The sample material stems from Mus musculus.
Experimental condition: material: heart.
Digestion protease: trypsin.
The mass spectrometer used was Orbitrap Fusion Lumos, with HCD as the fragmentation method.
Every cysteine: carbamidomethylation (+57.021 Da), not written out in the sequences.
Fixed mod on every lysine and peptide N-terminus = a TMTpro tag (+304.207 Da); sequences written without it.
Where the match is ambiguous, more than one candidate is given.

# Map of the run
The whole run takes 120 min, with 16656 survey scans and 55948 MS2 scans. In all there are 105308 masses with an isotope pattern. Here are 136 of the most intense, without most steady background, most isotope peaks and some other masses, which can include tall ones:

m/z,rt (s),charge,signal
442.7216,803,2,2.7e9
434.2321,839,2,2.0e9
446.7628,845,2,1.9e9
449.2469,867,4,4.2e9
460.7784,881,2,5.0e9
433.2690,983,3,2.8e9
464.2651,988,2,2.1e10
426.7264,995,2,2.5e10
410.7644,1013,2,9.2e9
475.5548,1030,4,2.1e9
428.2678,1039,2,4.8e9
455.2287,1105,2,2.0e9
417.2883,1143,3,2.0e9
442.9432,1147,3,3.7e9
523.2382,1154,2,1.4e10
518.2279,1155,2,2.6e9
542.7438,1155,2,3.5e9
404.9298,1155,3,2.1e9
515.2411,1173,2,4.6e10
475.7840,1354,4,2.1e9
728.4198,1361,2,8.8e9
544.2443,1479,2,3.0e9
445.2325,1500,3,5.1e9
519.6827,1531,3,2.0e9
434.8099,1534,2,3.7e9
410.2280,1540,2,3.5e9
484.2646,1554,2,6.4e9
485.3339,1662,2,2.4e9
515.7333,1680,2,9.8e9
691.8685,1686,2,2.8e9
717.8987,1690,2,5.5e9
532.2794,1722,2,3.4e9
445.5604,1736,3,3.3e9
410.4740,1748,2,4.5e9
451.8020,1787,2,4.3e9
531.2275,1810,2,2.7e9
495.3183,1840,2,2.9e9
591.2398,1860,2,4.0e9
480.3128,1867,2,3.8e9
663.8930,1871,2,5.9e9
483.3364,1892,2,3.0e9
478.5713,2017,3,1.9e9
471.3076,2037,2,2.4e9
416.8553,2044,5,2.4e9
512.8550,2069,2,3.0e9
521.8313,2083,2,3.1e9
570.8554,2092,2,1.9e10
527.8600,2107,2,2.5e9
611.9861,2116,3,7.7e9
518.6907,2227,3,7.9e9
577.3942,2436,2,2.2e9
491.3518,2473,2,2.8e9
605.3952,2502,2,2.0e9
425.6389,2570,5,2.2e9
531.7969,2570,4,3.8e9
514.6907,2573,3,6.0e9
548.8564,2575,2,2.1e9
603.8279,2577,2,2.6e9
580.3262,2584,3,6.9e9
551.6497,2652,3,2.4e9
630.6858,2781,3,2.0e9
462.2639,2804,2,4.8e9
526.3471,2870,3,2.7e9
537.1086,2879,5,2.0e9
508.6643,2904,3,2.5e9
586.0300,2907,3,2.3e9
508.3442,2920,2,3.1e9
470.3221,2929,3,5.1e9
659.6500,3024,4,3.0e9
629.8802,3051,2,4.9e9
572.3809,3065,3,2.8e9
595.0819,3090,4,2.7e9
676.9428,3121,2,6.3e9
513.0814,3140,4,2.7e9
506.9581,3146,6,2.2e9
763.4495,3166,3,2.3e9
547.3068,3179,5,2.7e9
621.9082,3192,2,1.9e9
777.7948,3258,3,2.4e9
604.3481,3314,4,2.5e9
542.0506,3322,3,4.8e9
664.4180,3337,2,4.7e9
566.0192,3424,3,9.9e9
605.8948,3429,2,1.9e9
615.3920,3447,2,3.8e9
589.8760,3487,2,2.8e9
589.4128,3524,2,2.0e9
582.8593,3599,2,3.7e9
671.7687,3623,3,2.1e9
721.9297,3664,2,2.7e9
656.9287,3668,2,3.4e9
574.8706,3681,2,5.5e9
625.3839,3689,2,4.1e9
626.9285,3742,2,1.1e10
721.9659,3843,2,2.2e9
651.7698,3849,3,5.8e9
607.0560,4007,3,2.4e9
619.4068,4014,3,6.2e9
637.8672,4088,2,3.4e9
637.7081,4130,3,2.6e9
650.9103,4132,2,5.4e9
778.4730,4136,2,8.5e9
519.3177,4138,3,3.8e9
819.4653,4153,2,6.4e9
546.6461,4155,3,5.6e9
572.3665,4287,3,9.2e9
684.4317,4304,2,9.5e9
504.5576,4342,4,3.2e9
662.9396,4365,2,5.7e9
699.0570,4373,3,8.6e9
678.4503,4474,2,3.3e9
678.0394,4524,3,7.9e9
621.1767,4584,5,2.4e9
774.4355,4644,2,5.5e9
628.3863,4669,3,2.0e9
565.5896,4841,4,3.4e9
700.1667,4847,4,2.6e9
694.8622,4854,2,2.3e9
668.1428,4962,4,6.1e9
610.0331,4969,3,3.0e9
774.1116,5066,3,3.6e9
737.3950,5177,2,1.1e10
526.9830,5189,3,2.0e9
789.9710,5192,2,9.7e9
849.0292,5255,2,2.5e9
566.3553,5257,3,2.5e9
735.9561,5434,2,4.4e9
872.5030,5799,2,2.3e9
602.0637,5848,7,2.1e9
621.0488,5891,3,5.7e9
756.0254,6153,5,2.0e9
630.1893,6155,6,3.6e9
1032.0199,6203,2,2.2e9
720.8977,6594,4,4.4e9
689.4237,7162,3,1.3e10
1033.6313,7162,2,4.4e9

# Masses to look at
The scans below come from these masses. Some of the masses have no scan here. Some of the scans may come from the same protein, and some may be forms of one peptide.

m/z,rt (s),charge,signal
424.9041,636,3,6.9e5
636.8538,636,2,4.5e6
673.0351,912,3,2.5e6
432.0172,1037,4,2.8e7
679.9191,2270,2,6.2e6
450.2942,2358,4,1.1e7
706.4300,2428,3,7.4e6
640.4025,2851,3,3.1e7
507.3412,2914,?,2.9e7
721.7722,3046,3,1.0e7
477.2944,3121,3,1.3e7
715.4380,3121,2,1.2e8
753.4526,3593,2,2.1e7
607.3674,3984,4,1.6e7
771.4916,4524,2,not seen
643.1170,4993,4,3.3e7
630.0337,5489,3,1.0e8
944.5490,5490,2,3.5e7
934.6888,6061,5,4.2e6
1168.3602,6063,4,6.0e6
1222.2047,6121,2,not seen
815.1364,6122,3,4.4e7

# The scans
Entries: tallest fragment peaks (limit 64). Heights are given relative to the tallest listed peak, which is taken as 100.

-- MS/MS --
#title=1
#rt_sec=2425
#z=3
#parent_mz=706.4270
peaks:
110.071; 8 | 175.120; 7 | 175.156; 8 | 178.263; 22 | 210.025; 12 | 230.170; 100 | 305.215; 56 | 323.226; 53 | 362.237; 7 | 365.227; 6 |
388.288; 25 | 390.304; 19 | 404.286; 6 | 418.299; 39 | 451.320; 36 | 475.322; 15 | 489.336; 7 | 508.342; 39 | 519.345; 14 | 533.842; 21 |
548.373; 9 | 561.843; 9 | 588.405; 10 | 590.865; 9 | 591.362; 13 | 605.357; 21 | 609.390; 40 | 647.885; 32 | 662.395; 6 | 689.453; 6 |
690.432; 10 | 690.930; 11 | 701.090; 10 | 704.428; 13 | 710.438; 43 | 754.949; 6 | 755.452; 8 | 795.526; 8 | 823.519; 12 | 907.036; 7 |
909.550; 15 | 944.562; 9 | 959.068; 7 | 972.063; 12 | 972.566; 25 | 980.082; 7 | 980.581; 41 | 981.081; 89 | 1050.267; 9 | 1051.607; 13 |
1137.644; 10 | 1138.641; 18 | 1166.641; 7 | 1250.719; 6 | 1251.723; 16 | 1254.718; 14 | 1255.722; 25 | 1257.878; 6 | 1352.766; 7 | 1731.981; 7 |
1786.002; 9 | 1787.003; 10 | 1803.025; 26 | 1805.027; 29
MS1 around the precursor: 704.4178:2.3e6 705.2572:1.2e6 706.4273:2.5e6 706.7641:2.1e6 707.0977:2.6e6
Matched peaks: y1 +K (451.32); y2 +G (508.34); y3 +T (609.39); y4 +T (710.44); y5 +L (823.52); y7 +NN (1051.61); y8 +D (1166.64); b1 +L (418.30); b2 +T (519.35); b4++ +KD (533.84); b5++ +N (590.87); b6++ +N (647.89); b7++ +L (704.43); b8++ +T (754.95); a1 (390.30); tag ion (305.22); b5++ isotope (591.36); b8++ isotope (755.45)
Candidate: LTKDNNLTTGK (confidence 90%)
Source protein: CTP synthase 1 (Ctps1, P70698)

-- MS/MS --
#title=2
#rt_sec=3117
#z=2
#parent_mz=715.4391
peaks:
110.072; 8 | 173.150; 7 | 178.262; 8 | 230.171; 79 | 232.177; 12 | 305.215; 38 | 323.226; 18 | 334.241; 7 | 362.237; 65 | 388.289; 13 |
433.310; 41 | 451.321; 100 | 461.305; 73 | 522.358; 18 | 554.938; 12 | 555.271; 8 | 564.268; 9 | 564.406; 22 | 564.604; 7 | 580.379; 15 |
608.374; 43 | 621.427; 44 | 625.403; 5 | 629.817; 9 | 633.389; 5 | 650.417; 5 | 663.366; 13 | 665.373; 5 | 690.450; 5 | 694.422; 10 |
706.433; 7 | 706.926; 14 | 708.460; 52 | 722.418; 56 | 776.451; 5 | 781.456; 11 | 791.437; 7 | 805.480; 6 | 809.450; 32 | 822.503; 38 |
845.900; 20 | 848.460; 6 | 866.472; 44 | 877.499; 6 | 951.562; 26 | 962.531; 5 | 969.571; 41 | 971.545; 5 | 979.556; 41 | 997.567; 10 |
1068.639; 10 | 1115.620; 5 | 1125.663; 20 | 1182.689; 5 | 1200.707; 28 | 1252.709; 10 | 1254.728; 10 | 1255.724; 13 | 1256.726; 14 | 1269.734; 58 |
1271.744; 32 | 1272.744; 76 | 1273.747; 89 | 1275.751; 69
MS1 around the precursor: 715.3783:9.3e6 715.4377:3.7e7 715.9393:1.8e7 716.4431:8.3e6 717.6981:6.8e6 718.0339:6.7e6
Matched peaks: y1 +K (451.32); y2 +L (564.41); y3 +G (621.43); y4 +S (708.46); y5 +N (822.50); y6 +F (969.57); y7 +V (1068.64); b1 +G (362.24); b2 +V (461.31); b3 +F (608.37); b4 +N (722.42); b5 +S (809.45); b6 +G (866.47); b7 +L (979.56); y4-H2O (690.45); y5-NH3 (805.48); y6-H2O (951.56); b5-H2O (791.44); b6-H2O (848.46); b7-NH3 (962.53); a1 (334.24); a2 (433.31); a3 (580.38); a4 (694.42); a5 (781.46); precursor-H2O++ (706.43); precursor-NH3++ (706.93); tag ion (305.22)
Candidate: GVFNSGLK (confidence 99%)
Source protein: Succinate--CoA ligase [GDP-forming] subunit beta, mitochondrial (Suclg2, Q9Z2I8)

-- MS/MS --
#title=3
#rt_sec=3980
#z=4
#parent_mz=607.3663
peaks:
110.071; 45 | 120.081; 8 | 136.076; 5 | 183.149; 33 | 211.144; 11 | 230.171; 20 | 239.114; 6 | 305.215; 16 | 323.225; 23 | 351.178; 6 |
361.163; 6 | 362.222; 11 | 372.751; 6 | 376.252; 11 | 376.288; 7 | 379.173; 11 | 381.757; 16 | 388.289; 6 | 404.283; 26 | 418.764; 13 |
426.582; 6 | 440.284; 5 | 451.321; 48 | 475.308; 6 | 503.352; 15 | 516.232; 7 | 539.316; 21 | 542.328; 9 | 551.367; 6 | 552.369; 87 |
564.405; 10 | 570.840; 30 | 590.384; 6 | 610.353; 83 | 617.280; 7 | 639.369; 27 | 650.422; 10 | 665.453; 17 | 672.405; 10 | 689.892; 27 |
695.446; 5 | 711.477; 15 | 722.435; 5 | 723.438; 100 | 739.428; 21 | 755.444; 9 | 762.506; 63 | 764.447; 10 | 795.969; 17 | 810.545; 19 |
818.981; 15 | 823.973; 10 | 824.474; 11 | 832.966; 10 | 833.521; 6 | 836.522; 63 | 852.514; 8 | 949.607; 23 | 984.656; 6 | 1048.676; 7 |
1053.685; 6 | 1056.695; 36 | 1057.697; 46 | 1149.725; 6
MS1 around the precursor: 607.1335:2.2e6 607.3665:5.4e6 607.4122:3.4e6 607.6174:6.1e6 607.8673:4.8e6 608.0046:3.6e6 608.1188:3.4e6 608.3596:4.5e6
Matched peaks: y1 +K (451.32); y2 +T (552.37); y3 +I (665.45); y4 +P (762.51); y4++ (381.76); y7++ +PSH (542.33); y8++ +G (570.84); y9++ +H (639.37); y9+++ (426.58); y10++ +T (689.89); y11++ +V (739.43); y12++ +L (795.97); y13++ +L (852.51); b1 +A (376.25); b2 +Y (539.32); b3 +A (610.35); b4 +I (723.44); b5 +L (836.52); b6 +L (949.61); b7 +V (1048.68); b8 +T (1149.73); b10++ +HG (672.41); b12++ +PS (764.45); y4-H2O++ (372.75); b12-H2O++ (755.44); b13-H2O++ (823.97); a4 (695.45); PI-CO internal (183.15); PI internal (211.14); TH internal (239.11); HGPS internal (379.17); Imm-H (110.07); Imm-Y (136.08); tag ion (305.22); b13-H2O++ isotope (824.47)
Candidate: AYAILLVTHGPSHPITK (confidence 99%)
Source protein: Histone-lysine N-methyltransferase Smyd1 (Smyd1, P97443)

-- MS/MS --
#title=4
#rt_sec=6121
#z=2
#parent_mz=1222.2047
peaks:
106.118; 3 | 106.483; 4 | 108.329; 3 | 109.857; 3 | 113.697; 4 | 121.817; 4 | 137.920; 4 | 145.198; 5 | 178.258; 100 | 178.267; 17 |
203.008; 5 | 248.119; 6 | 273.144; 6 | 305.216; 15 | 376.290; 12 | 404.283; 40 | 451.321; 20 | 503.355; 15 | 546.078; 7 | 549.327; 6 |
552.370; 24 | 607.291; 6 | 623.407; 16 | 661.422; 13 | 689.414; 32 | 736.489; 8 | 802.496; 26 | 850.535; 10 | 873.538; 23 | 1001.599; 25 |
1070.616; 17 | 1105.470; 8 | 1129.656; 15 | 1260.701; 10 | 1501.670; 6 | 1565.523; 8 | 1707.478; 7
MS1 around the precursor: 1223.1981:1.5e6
Matched peaks: y1 +K (451.32); y2 +T (552.37); y3 +A (623.41); y4 +L (736.49); y5 +N (850.54); y7 +GY (1070.62); b1 +V (404.28); b2 +V (503.36); b4 +GE (689.41); b5 +L (802.50); b6 +A (873.54); b7 +Q (1001.60); b8 +Q (1129.66); b9 +M (1260.70); a1 (376.29); a4 (661.42); tag ion (305.22)
Candidate: VVGELAQQMIGYNLATK (confidence 99%)
Source protein: Succinate--CoA ligase [GDP-forming] subunit beta, mitochondrial (Suclg2, Q9Z2I8)

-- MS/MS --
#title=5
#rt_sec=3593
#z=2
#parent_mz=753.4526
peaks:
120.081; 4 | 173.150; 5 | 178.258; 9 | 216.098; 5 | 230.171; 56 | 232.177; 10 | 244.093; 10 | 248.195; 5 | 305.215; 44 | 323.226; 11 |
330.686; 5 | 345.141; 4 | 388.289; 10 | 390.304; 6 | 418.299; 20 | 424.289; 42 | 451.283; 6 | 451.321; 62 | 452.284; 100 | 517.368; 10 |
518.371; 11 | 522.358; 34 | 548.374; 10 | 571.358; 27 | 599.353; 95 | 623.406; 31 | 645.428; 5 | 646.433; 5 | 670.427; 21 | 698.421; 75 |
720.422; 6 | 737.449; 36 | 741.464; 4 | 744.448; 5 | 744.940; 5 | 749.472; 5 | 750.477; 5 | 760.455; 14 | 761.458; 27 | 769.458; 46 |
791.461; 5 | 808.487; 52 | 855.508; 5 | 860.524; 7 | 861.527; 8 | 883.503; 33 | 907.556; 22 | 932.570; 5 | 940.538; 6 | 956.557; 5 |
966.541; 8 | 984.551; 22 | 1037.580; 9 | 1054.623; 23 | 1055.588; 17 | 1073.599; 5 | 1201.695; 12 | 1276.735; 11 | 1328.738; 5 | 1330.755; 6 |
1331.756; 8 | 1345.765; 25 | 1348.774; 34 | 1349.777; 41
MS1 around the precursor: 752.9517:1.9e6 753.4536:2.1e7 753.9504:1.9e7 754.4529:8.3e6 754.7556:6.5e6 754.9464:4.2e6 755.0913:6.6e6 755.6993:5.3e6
Matched peaks: y1 +K (451.32); y2 +A (522.36); y3 +T (623.41); y4 +N (737.45); y5 +A (808.49); y6 +V (907.56); y7 +F (1054.62); b1 +F (452.28); b2 +F (599.35); b3 +V (698.42); b4 +A (769.46); b5 +N (883.50); b6 +T (984.55); b7 +A (1055.59); y4-NH3 (720.42); y5-NH3 (791.46); b6-H2O (966.54); b7-H2O (1037.58); a1 (424.29); a2 (571.36); a3 (670.43); a4 (741.46); a5 (855.51); a6 (956.56); precursor-H2O++ (744.45); precursor-NH3++ (744.94); NT internal (216.10); Imm-F (120.08); tag ion (305.22)
Candidate: FFVANTAK (confidence 99%)
Source protein: Succinate--CoA ligase [GDP-forming] subunit beta, mitochondrial (Suclg2, Q9Z2I8)

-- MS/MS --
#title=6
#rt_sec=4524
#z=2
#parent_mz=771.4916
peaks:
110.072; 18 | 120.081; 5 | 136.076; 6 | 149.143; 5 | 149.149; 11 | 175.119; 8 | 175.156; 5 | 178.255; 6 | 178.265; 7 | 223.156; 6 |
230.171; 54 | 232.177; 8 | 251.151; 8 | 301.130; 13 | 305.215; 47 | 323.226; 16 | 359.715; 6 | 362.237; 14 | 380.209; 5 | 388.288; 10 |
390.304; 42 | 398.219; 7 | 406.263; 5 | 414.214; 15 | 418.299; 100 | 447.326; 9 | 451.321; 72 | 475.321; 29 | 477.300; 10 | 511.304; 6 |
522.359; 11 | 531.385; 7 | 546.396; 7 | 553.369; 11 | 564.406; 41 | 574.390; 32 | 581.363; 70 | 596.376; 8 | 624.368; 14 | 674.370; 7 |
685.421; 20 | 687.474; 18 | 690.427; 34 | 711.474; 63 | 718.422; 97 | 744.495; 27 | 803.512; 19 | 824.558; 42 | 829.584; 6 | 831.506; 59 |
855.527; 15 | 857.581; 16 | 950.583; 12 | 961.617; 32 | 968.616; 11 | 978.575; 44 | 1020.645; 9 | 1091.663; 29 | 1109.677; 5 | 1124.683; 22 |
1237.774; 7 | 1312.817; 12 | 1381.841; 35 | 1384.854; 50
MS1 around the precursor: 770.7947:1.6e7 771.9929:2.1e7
Matched peaks: y1 +K (451.32); y2 +L (564.41); y3 +F (711.47); y4 +L (824.56); y5 +H (961.62); y6 +Y (1124.68); b1 +L (418.30); b2 +Y (581.36); b3 +H (718.42); b4 +L (831.51); b5 +F (978.58); b6 +L (1091.66); y2-H2O (546.40); a1 (390.30); a2 (553.37); a3 (690.43); a4 (803.51); a5 (950.58); HL-CO internal (223.16); HL internal (251.15); YH internal (301.13); HLF internal (398.22); YHL internal (414.21); HLFL internal (511.30); Imm-H (110.07); Imm-F (120.08); Imm-Y (136.08); tag ion (305.22)
Candidate: LYHLFLK (confidence 99%)
Source protein: Succinate--CoA ligase [GDP-forming] subunit beta, mitochondrial (Suclg2, Q9Z2I8)
Likely also present: GLVLGIYAK, charge 2, m/z 771.50; its peaks: b2 (475.32); y2 (522.36); b3 (574.39); y3 (685.42); b4 (687.47); b5 (744.50); y5 (855.53); b6 (857.58); y6 (968.62); b7 (1020.65)

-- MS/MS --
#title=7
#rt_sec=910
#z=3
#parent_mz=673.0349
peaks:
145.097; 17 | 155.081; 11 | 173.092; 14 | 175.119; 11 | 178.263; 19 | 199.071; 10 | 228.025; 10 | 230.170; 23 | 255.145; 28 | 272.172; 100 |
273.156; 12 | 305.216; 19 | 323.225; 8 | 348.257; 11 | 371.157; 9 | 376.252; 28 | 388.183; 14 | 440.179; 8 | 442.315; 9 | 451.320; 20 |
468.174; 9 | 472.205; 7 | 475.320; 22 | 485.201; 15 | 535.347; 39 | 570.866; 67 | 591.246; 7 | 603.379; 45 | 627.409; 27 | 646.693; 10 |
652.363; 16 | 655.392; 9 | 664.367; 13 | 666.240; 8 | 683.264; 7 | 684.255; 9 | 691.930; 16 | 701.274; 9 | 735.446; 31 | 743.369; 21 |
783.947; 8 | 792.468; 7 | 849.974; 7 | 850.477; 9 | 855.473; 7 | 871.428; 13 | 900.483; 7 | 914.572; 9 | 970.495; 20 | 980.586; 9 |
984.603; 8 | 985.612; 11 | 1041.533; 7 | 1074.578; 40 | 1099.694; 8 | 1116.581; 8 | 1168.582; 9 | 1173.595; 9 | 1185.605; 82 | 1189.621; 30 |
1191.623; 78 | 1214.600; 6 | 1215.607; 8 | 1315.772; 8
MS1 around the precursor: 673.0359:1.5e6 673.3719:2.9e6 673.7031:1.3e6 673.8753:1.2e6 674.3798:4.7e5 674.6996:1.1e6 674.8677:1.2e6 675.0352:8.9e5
Matched peaks: none made
Candidate: not identified
Several fragments fit a peptide of similar m/z: AVQPTSGEPR, charge 2, m/z 673.37; its peaks: y1 (175.12); y2 (272.17); b2 (475.32); b3 (603.38); y7 (743.37); y8 (871.43); y9 (970.50); b8 (1074.58)

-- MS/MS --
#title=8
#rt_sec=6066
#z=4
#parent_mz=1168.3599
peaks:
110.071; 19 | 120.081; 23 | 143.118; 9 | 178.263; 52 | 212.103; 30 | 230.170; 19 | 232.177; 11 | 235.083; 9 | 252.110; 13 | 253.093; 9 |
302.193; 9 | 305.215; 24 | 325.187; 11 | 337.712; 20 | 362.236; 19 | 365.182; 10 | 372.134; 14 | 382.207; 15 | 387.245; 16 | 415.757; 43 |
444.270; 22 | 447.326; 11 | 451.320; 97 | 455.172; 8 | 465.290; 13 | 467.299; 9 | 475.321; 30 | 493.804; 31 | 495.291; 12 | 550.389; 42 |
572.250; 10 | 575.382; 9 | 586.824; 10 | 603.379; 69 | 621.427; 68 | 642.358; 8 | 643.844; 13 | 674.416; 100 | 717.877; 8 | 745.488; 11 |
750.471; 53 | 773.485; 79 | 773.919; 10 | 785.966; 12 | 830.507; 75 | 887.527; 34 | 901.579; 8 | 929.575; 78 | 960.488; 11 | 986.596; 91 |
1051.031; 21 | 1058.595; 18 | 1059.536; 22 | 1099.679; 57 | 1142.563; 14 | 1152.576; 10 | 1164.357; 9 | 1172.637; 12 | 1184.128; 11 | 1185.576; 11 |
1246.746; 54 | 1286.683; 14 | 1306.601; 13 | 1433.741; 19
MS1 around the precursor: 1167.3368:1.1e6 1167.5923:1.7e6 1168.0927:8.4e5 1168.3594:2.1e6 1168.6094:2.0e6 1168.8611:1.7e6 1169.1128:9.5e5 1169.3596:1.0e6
Matched peaks: y1 +K (451.32); y2 +V (550.39); y3 +A (621.43); y4 +E (750.47); y5 +H (887.53); y5++ (444.27); y7 +GN (1058.60); y8 +N (1172.64); y8++ (586.82); y9 +N (1286.68); y9++ (643.84); y10 +F (1433.74); y11++ +I (773.92); y16++ (1059.54); y17++ +W (1152.58); b1 +G (362.24); b2 +L (475.32); b3 +Q (603.38); b4 +A (674.42); b5 +V (773.49); b6 +G (830.51); b7 +V (929.58); b8 +G (986.60); b9 +I (1099.68); b10 +F (1246.75); y16-NH3++ (1051.03); a2 (447.33); a3 (575.38); a5 (745.49); a7 (901.58); PN internal (212.10); NH internal (252.11); HD internal (253.09); PNL internal (325.19); PNC internal (372.13); PNLG internal (382.21); PNLGL internal (495.29); PNCTV internal (572.25); Imm-H (110.07); Imm-F (120.08); tag ion (305.22)
Candidate: GLQAVGVGIFPNLGLVNHDCWPNCTVIFNNGNHEAVK isolated at M+1 (confidence 80%); GLQAVGVGIFPNLGLVN[Deamidated]HDCWPNCTVIFNNGNHEAVK (confidence 15%)
Source protein: Histone-lysine N-methyltransferase Smyd1 (Smyd1, P97443)

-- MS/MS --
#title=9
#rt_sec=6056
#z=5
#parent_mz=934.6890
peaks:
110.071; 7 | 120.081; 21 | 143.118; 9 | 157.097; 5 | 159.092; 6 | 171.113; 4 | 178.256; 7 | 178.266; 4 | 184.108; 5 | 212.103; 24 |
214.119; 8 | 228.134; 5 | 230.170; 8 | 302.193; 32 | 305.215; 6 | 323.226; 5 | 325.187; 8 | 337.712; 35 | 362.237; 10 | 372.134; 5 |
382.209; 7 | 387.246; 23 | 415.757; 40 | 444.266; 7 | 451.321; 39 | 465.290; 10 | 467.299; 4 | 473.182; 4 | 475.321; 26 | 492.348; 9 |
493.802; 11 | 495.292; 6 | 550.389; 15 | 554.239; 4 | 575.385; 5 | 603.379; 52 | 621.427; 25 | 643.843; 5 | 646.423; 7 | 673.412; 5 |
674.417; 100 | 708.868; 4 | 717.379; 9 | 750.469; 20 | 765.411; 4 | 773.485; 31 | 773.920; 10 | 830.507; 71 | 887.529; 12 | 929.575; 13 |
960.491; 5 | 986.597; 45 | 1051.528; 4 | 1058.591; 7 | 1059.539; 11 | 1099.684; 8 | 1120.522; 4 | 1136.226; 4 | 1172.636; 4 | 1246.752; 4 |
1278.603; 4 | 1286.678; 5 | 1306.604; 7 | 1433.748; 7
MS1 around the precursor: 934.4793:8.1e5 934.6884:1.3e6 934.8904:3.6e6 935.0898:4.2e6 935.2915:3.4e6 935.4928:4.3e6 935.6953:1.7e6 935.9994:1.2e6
Matched peaks: y1 +K (451.32); y2 +V (550.39); y3 +A (621.43); y4 +E (750.47); y5 +H (887.53); y5++ (444.27); y7 +GN (1058.59); y8 +N (1172.64); y9 +N (1286.68); y9++ (643.84); y10 +F (1433.75); y10++ (717.38); y11++ +I (773.92); y16++ (1059.54); b1 +G (362.24); b2 +L (475.32); b3 +Q (603.38); b4 +A (674.42); b5 +V (773.49); b6 +G (830.51); b7 +V (929.58); b8 +G (986.60); b9 +I (1099.68); b10 +F (1246.75); y10-NH3++ (708.87); y11-NH3++ (765.41); a3 (575.39); a4 (646.42); AV-CO internal (143.12); VG internal (157.10); AV internal (171.11); PN-CO internal (184.11); PN internal (212.10); VN internal (214.12); NL internal (228.13); PNL internal (325.19); PNC internal (372.13); PNLG internal (382.21); PNCT internal (473.18); PNLGL internal (495.29); Imm-H (110.07); Imm-F (120.08); Imm-W (159.09); tag ion (305.22)
Candidate: GLQAVGVGIFPNLGLVNHDCWPNCTVIFNNGNHEAVK (confidence 99%)
Source protein: Histone-lysine N-methyltransferase Smyd1 (Smyd1, P97443)

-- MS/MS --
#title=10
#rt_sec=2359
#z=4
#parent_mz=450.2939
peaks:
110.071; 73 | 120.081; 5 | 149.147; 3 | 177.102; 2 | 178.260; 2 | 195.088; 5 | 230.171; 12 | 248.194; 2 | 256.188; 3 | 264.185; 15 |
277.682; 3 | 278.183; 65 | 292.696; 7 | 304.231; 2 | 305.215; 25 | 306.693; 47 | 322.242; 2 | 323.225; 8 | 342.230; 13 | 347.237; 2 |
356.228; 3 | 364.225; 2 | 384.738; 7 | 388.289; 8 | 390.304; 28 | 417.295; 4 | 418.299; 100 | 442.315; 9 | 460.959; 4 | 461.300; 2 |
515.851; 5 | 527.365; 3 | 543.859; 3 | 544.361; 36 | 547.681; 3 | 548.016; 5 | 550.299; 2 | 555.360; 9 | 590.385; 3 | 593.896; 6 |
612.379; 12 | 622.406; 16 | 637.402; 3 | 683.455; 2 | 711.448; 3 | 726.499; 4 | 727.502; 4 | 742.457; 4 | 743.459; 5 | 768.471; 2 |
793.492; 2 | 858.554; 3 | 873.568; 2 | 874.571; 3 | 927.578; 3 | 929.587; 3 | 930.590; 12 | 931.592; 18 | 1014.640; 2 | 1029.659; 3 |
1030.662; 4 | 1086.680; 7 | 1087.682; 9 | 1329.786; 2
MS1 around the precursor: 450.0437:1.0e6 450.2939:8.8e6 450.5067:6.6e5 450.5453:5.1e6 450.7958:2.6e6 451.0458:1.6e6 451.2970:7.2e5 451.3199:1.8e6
Matched peaks: y2++ +KK (442.32); y3++ +F (515.85); y4++ +G (544.36); y5++ +V (593.90); y6++ +G (622.41); y7+++ +H (460.96); b1 +I (418.30); b2 +H (555.36); b2++ (278.18); b3 +G (612.38); b3++ (306.69); b4 +V (711.45); b4++ (356.23); b5 +G (768.47); b5++ (384.74); a1 (390.30); a2 (527.37); a4 (683.46); HG internal (195.09); GFK internal (637.40); Imm-H (110.07); Imm-F (120.08); tag ion (305.22)
Candidate: IHGVGFKK (confidence 99%)
Source protein: Large ribosomal subunit protein eL31 (Rpl31, P62900)

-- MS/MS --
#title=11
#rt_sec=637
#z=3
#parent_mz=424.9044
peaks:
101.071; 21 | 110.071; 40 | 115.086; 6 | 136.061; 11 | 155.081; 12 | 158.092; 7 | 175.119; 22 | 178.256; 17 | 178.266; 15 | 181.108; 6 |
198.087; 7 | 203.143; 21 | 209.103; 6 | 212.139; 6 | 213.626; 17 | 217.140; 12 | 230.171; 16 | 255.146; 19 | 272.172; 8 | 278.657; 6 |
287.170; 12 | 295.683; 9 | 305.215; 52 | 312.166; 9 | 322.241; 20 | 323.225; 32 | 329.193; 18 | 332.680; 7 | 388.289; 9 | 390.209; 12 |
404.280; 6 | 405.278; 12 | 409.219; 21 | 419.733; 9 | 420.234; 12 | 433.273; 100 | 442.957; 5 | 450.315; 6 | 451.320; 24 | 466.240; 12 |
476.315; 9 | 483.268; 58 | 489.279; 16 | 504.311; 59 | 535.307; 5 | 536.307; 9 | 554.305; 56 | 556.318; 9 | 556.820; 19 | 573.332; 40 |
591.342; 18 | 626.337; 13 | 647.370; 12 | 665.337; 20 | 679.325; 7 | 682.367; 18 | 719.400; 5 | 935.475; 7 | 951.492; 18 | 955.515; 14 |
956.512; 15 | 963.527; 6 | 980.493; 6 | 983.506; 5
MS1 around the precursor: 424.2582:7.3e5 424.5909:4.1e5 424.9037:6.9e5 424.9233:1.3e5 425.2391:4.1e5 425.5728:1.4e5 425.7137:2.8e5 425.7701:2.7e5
Matched peaks: y1 +R (175.12); y2 +P (272.17); y3 +G (329.19); y4++ +P (213.63); y5 +G (483.27); y6 +A (554.31); y7 +Q (682.37); b1 +Q (433.27); b2 +A (504.31); b3 +S (591.34); b4 +Q (719.40); y1-NH3 (158.09); y2-NH3 (255.15); y3-NH3 (312.17); y4-NH3 (409.22); y5-NH3 (466.24); y7-NH3 (665.34); b3-H2O (573.33); a1 (405.28); a2 (476.32); GP internal (155.08); Imm-Q (101.07); tag ion (305.22)
Candidate: QASQAGPGPR (confidence 99%)
Source protein: Synapsin-1 (Syn1, O88935)

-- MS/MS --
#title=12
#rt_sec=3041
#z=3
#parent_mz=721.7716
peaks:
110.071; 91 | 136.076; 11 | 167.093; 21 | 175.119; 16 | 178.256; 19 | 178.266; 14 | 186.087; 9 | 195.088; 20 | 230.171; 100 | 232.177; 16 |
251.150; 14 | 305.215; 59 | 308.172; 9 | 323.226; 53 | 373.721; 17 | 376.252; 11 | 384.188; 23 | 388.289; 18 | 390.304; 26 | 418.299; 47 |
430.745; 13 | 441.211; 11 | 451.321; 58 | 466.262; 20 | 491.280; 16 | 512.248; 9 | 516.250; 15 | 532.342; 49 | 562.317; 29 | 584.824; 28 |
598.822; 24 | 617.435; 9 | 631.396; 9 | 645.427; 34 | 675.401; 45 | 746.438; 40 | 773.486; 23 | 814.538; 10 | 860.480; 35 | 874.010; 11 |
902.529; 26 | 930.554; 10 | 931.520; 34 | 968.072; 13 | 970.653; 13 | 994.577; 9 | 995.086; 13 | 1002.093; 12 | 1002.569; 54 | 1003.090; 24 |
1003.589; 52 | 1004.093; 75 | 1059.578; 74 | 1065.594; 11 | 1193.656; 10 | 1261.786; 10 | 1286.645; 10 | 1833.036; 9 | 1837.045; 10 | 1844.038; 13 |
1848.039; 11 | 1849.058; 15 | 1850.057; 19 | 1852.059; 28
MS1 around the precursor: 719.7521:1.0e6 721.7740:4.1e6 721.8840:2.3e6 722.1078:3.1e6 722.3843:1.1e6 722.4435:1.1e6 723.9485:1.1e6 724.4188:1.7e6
Matched peaks: y1 +K (451.32); y3 +SK (970.65); y5 +YQ (1261.79); y5++ (631.40); b1 +L (418.30); b2 +N (532.34); b3 +L (645.43); b4 +Q (773.49); b5 +E (902.53); b6 +Y (1065.59); b7 +Q (1193.66); a1 (390.30); a3 (617.44); Imm-Y (136.08); tag ion (305.22)
Candidate: LNLQEYQSKK (confidence 99%)
Source protein: Succinate--CoA ligase [GDP-forming] subunit beta, mitochondrial (Suclg2, Q9Z2I8)

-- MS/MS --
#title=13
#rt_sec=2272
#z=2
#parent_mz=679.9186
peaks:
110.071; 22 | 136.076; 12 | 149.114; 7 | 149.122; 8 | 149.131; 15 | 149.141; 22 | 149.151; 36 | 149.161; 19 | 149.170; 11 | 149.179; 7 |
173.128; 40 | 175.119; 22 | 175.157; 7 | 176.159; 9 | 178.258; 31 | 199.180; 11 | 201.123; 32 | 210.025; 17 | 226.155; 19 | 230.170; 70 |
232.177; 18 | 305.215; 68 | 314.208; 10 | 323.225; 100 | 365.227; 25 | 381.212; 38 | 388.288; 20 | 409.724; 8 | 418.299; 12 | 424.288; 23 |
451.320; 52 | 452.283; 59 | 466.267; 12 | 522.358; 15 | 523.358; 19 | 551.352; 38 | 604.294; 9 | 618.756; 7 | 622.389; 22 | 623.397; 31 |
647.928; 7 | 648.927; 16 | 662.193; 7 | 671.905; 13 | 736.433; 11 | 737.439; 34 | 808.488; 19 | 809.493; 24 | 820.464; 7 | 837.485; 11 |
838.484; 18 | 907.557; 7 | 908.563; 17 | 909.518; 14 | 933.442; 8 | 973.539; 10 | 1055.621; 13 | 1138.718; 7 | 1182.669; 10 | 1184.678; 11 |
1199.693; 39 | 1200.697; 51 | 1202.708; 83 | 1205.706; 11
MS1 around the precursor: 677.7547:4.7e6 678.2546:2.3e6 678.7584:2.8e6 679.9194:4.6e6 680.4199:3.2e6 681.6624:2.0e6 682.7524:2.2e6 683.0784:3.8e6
Compared with scan 5, the neutral mass is about 147.07 Da lighter. Shared peaks include that scan's b1, y1, y2, y5 and y6. Moved by the same mass: scan 5's b3 to 551.35 (b2 here), b4 to 622.39 (b3 here), b5 to 736.43 (b4 here), b6 to 837.49 (b5 here).
Matched peaks: y1 +K (451.32); y2 +A (522.36); y5 +ANT (808.49); y6 +V (907.56); b1 +F (452.28); b2 +V (551.35); b3 +A (622.39); b4 +N (736.43); b5 +T (837.49); a1 (424.29); a2 (523.36); tag ion (305.22)
Candidate: FVANTAK (confidence 99%)
Source protein: Succinate--CoA ligase [GDP-forming] subunit beta, mitochondrial (Suclg2, Q9Z2I8)

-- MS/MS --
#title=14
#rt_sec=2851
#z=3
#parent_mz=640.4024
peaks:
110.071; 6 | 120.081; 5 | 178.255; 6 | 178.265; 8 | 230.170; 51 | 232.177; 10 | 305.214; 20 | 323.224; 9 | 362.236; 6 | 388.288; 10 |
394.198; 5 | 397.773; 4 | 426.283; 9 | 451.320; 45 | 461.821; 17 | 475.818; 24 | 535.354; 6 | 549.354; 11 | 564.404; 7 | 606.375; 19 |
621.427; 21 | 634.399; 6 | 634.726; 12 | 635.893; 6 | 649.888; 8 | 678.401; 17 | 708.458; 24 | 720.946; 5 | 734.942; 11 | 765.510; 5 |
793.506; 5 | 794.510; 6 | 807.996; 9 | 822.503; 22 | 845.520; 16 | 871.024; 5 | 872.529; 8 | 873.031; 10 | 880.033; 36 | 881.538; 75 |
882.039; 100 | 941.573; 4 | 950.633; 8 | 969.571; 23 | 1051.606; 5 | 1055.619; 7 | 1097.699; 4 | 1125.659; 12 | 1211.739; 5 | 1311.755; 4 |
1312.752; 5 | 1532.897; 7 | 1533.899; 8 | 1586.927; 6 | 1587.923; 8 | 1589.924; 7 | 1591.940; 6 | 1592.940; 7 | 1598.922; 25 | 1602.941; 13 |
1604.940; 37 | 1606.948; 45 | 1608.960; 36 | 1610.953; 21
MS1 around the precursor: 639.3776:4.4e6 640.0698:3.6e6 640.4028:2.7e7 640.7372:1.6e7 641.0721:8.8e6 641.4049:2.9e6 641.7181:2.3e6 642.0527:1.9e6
Compared with scan 2, the neutral mass is about 489.32 Da heavier. Shared peaks include that scan's b1, y1, y2, y3, y4, y5 and y6. Moved by the same mass: that scan's b2 to 950.63 (b4 here), b3 to 1097.70 (b5 here), b4 to 1211.74 (b6 here).
Matched peaks: y1 +K (451.32); y2 +L (564.40); y3 +G (621.43); y4 +S (708.46); y5 +N (822.50); y6 +F (969.57); y8 +GV (1125.66); b1 +G (362.24); b2++ +K (397.77); b3++ +G (426.28); b4 +V (950.63); b4++ (475.82); b5 +F (1097.70); b5++ (549.35); b6 +N (1211.74); b6++ (606.38); b7++ +S (649.89); b8++ +G (678.40); b9++ +L (734.94); y7-NH3 (1051.61); precursor-H2O+++ (634.40); precursor-NH3+++ (634.73); Imm-F (120.08); tag ion (305.21)
Candidate: GKGVFNSGLK (confidence 99%)
Source protein: Succinate--CoA ligase [GDP-forming] subunit beta, mitochondrial (Suclg2, Q9Z2I8)

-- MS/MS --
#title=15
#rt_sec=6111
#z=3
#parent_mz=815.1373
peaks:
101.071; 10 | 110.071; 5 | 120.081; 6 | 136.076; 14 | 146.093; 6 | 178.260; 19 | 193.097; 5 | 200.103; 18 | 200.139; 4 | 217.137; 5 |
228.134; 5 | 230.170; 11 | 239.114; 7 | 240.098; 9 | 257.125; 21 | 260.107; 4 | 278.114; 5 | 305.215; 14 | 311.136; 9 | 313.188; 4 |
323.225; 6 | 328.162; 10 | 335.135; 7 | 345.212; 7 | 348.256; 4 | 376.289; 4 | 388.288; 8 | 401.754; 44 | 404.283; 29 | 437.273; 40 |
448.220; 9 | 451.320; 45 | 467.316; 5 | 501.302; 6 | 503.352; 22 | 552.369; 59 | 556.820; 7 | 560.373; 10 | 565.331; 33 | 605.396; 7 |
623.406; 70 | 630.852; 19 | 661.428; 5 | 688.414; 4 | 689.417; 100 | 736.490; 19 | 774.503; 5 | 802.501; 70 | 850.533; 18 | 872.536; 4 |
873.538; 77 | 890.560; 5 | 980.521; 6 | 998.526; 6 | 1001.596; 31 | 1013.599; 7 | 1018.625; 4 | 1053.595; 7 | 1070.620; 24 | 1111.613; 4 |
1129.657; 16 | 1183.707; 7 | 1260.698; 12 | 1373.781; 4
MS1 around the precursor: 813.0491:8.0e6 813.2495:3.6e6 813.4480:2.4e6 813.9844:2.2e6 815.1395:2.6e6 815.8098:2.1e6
Same neutral mass as scan 4, at another charge and at about the same time. The peaks in common include that scan's b8, b9, y1, y2, y3, y4, y5 and y7.
Matched peaks: y1 +K (451.32); y2 +T (552.37); y3 +A (623.41); y4 +L (736.49); y5 +N (850.53); y6 +Y (1013.60); y7 +G (1070.62); y8 +I (1183.71); b1 +V (404.28); b2 +V (503.35); b3 +G (560.37); b4 +E (689.42); b5 +L (802.50); b6 +A (873.54); b7 +Q (1001.60); b8 +Q (1129.66); b9 +M (1260.70); b10 +I (1373.78); y3-H2O (605.40); y7-NH3 (1053.60); a1 (376.29); a5 (774.50); AQ internal (200.10); NL-CO internal (200.14); NL internal (228.13); QQ internal (257.13); QM internal (260.11); YN internal (278.11); LAQ internal (313.19); AQQ internal (328.16); GYN internal (335.14); IGYN internal (448.22); Imm-Q (101.07); Imm-Y (136.08); tag ion (305.22)
Candidate: VVGELAQQMIGYNLATK (confidence 99%)
Source protein: Succinate--CoA ligase [GDP-forming] subunit beta, mitochondrial (Suclg2, Q9Z2I8)

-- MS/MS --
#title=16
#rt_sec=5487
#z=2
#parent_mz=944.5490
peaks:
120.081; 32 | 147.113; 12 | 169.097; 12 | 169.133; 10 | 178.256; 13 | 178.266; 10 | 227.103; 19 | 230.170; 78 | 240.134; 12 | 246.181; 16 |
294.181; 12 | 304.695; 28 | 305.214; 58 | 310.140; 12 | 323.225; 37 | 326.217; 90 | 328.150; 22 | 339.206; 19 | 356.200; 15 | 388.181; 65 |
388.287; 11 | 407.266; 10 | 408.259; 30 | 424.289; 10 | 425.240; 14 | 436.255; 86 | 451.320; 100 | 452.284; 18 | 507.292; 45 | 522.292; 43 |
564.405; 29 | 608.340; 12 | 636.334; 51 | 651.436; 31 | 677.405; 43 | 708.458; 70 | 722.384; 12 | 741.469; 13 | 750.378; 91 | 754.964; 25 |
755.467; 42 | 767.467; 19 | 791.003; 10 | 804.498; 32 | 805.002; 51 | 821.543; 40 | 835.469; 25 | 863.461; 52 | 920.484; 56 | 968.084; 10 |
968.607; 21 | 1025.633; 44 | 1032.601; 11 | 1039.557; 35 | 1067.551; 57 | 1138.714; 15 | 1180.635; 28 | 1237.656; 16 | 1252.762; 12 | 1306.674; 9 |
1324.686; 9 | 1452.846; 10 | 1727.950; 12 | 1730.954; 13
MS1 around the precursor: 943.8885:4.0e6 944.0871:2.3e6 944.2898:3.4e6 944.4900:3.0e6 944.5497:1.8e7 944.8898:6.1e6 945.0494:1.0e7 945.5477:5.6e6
Matched peaks: y1 +K (451.32); y2 +L (564.41); y3 +S (651.44); y4 +G (708.46); y5 +L (821.54); y6 +F (968.61); y7 +G (1025.63); y8 +L (1138.71); y9 +N (1252.76); y11 +AE (1452.85); b1 +M (436.26); b2 +A (507.29); b3 +E (636.33); b4 +N (750.38); b5 +L (863.46); b6 +G (920.48); b7 +F (1067.55); b8 +L (1180.64); b9 +G (1237.66); b10 +S (1324.69); b10-H2O (1306.67); a1 (408.26); a3 (608.34); a4 (722.38); a5 (835.47); a7 (1039.56); Imm-F (120.08); tag ion (305.21)
Candidate: MAENLGFLGSLK (confidence 99%)
Source protein: Succinate--CoA ligase [GDP-forming] subunit beta, mitochondrial (Suclg2, Q9Z2I8)

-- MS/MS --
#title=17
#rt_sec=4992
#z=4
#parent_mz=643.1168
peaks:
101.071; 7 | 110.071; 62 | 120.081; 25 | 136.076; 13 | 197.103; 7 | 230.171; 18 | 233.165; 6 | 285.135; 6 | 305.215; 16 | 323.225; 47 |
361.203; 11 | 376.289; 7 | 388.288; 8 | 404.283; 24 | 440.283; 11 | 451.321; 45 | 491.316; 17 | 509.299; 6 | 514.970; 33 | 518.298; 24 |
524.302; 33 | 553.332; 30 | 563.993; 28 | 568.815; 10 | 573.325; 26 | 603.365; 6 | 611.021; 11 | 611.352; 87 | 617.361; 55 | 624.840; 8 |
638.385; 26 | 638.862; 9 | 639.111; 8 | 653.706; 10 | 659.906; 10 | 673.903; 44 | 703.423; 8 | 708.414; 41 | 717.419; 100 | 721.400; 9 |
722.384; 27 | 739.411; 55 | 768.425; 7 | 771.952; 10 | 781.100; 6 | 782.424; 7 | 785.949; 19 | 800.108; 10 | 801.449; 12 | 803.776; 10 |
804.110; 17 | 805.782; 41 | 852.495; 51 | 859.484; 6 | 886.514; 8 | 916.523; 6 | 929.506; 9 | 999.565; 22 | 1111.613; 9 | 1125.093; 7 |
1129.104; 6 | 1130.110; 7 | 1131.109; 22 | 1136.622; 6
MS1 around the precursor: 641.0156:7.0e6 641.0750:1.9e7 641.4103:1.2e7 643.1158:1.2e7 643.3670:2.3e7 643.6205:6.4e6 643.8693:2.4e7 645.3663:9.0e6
Matched peaks: none made
Candidate: not identified

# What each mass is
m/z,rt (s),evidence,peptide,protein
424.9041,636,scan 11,QASQAGPGPR,Syn1
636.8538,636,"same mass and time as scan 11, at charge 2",QASQAGPGPR,Syn1
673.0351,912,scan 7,unassigned,-
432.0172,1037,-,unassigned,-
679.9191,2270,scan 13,FVANTAK,Suclg2
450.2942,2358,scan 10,IHGVGFKK,Rpl31
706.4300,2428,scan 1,LTKDNNLTTGK,Ctps1
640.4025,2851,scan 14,GKGVFNSGLK,Suclg2
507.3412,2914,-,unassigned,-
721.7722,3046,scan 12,LNLQEYQSKK,Suclg2
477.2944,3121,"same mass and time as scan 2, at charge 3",GVFNSGLK,Suclg2
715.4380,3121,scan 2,GVFNSGLK,Suclg2
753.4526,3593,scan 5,FFVANTAK,Suclg2
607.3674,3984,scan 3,AYAILLVTHGPSHPITK,Smyd1
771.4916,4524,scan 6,LYHLFLK,Suclg2
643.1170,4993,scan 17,unassigned,-
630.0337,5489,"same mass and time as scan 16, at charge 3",MAENLGFLGSLK,Suclg2
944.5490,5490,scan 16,MAENLGFLGSLK,Suclg2
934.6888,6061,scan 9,GLQAVGVGIFPNLGLVNHDCWPNCTVIFNNGNHEAVK,Smyd1
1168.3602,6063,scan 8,GLQAVGVGIFPNLGLVNHDCWPNCTVIFNNGNHEAVK isolated at M+1 (uncertain),Smyd1
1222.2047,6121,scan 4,VVGELAQQMIGYNLATK,Suclg2
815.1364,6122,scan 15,VVGELAQQMIGYNLATK,Suclg2

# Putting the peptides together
- Scans 2, 4, 5, 6, 12, 13, 14, 15 and 16: 8 peptides of Succinate--CoA ligase [GDP-forming] subunit beta, mitochondrial (Suclg2, Q9Z2I8). These scans cover residues 39-48, 60-67, 93-102, 113-129, 208-219 and 229-235 of its 433 residues.
- Scans 3, 8 and 9: 2 peptides of Histone-lysine N-methyltransferase Smyd1 (Smyd1, P97443). These scans cover residues 189-225 and 419-435 of its 490 residues.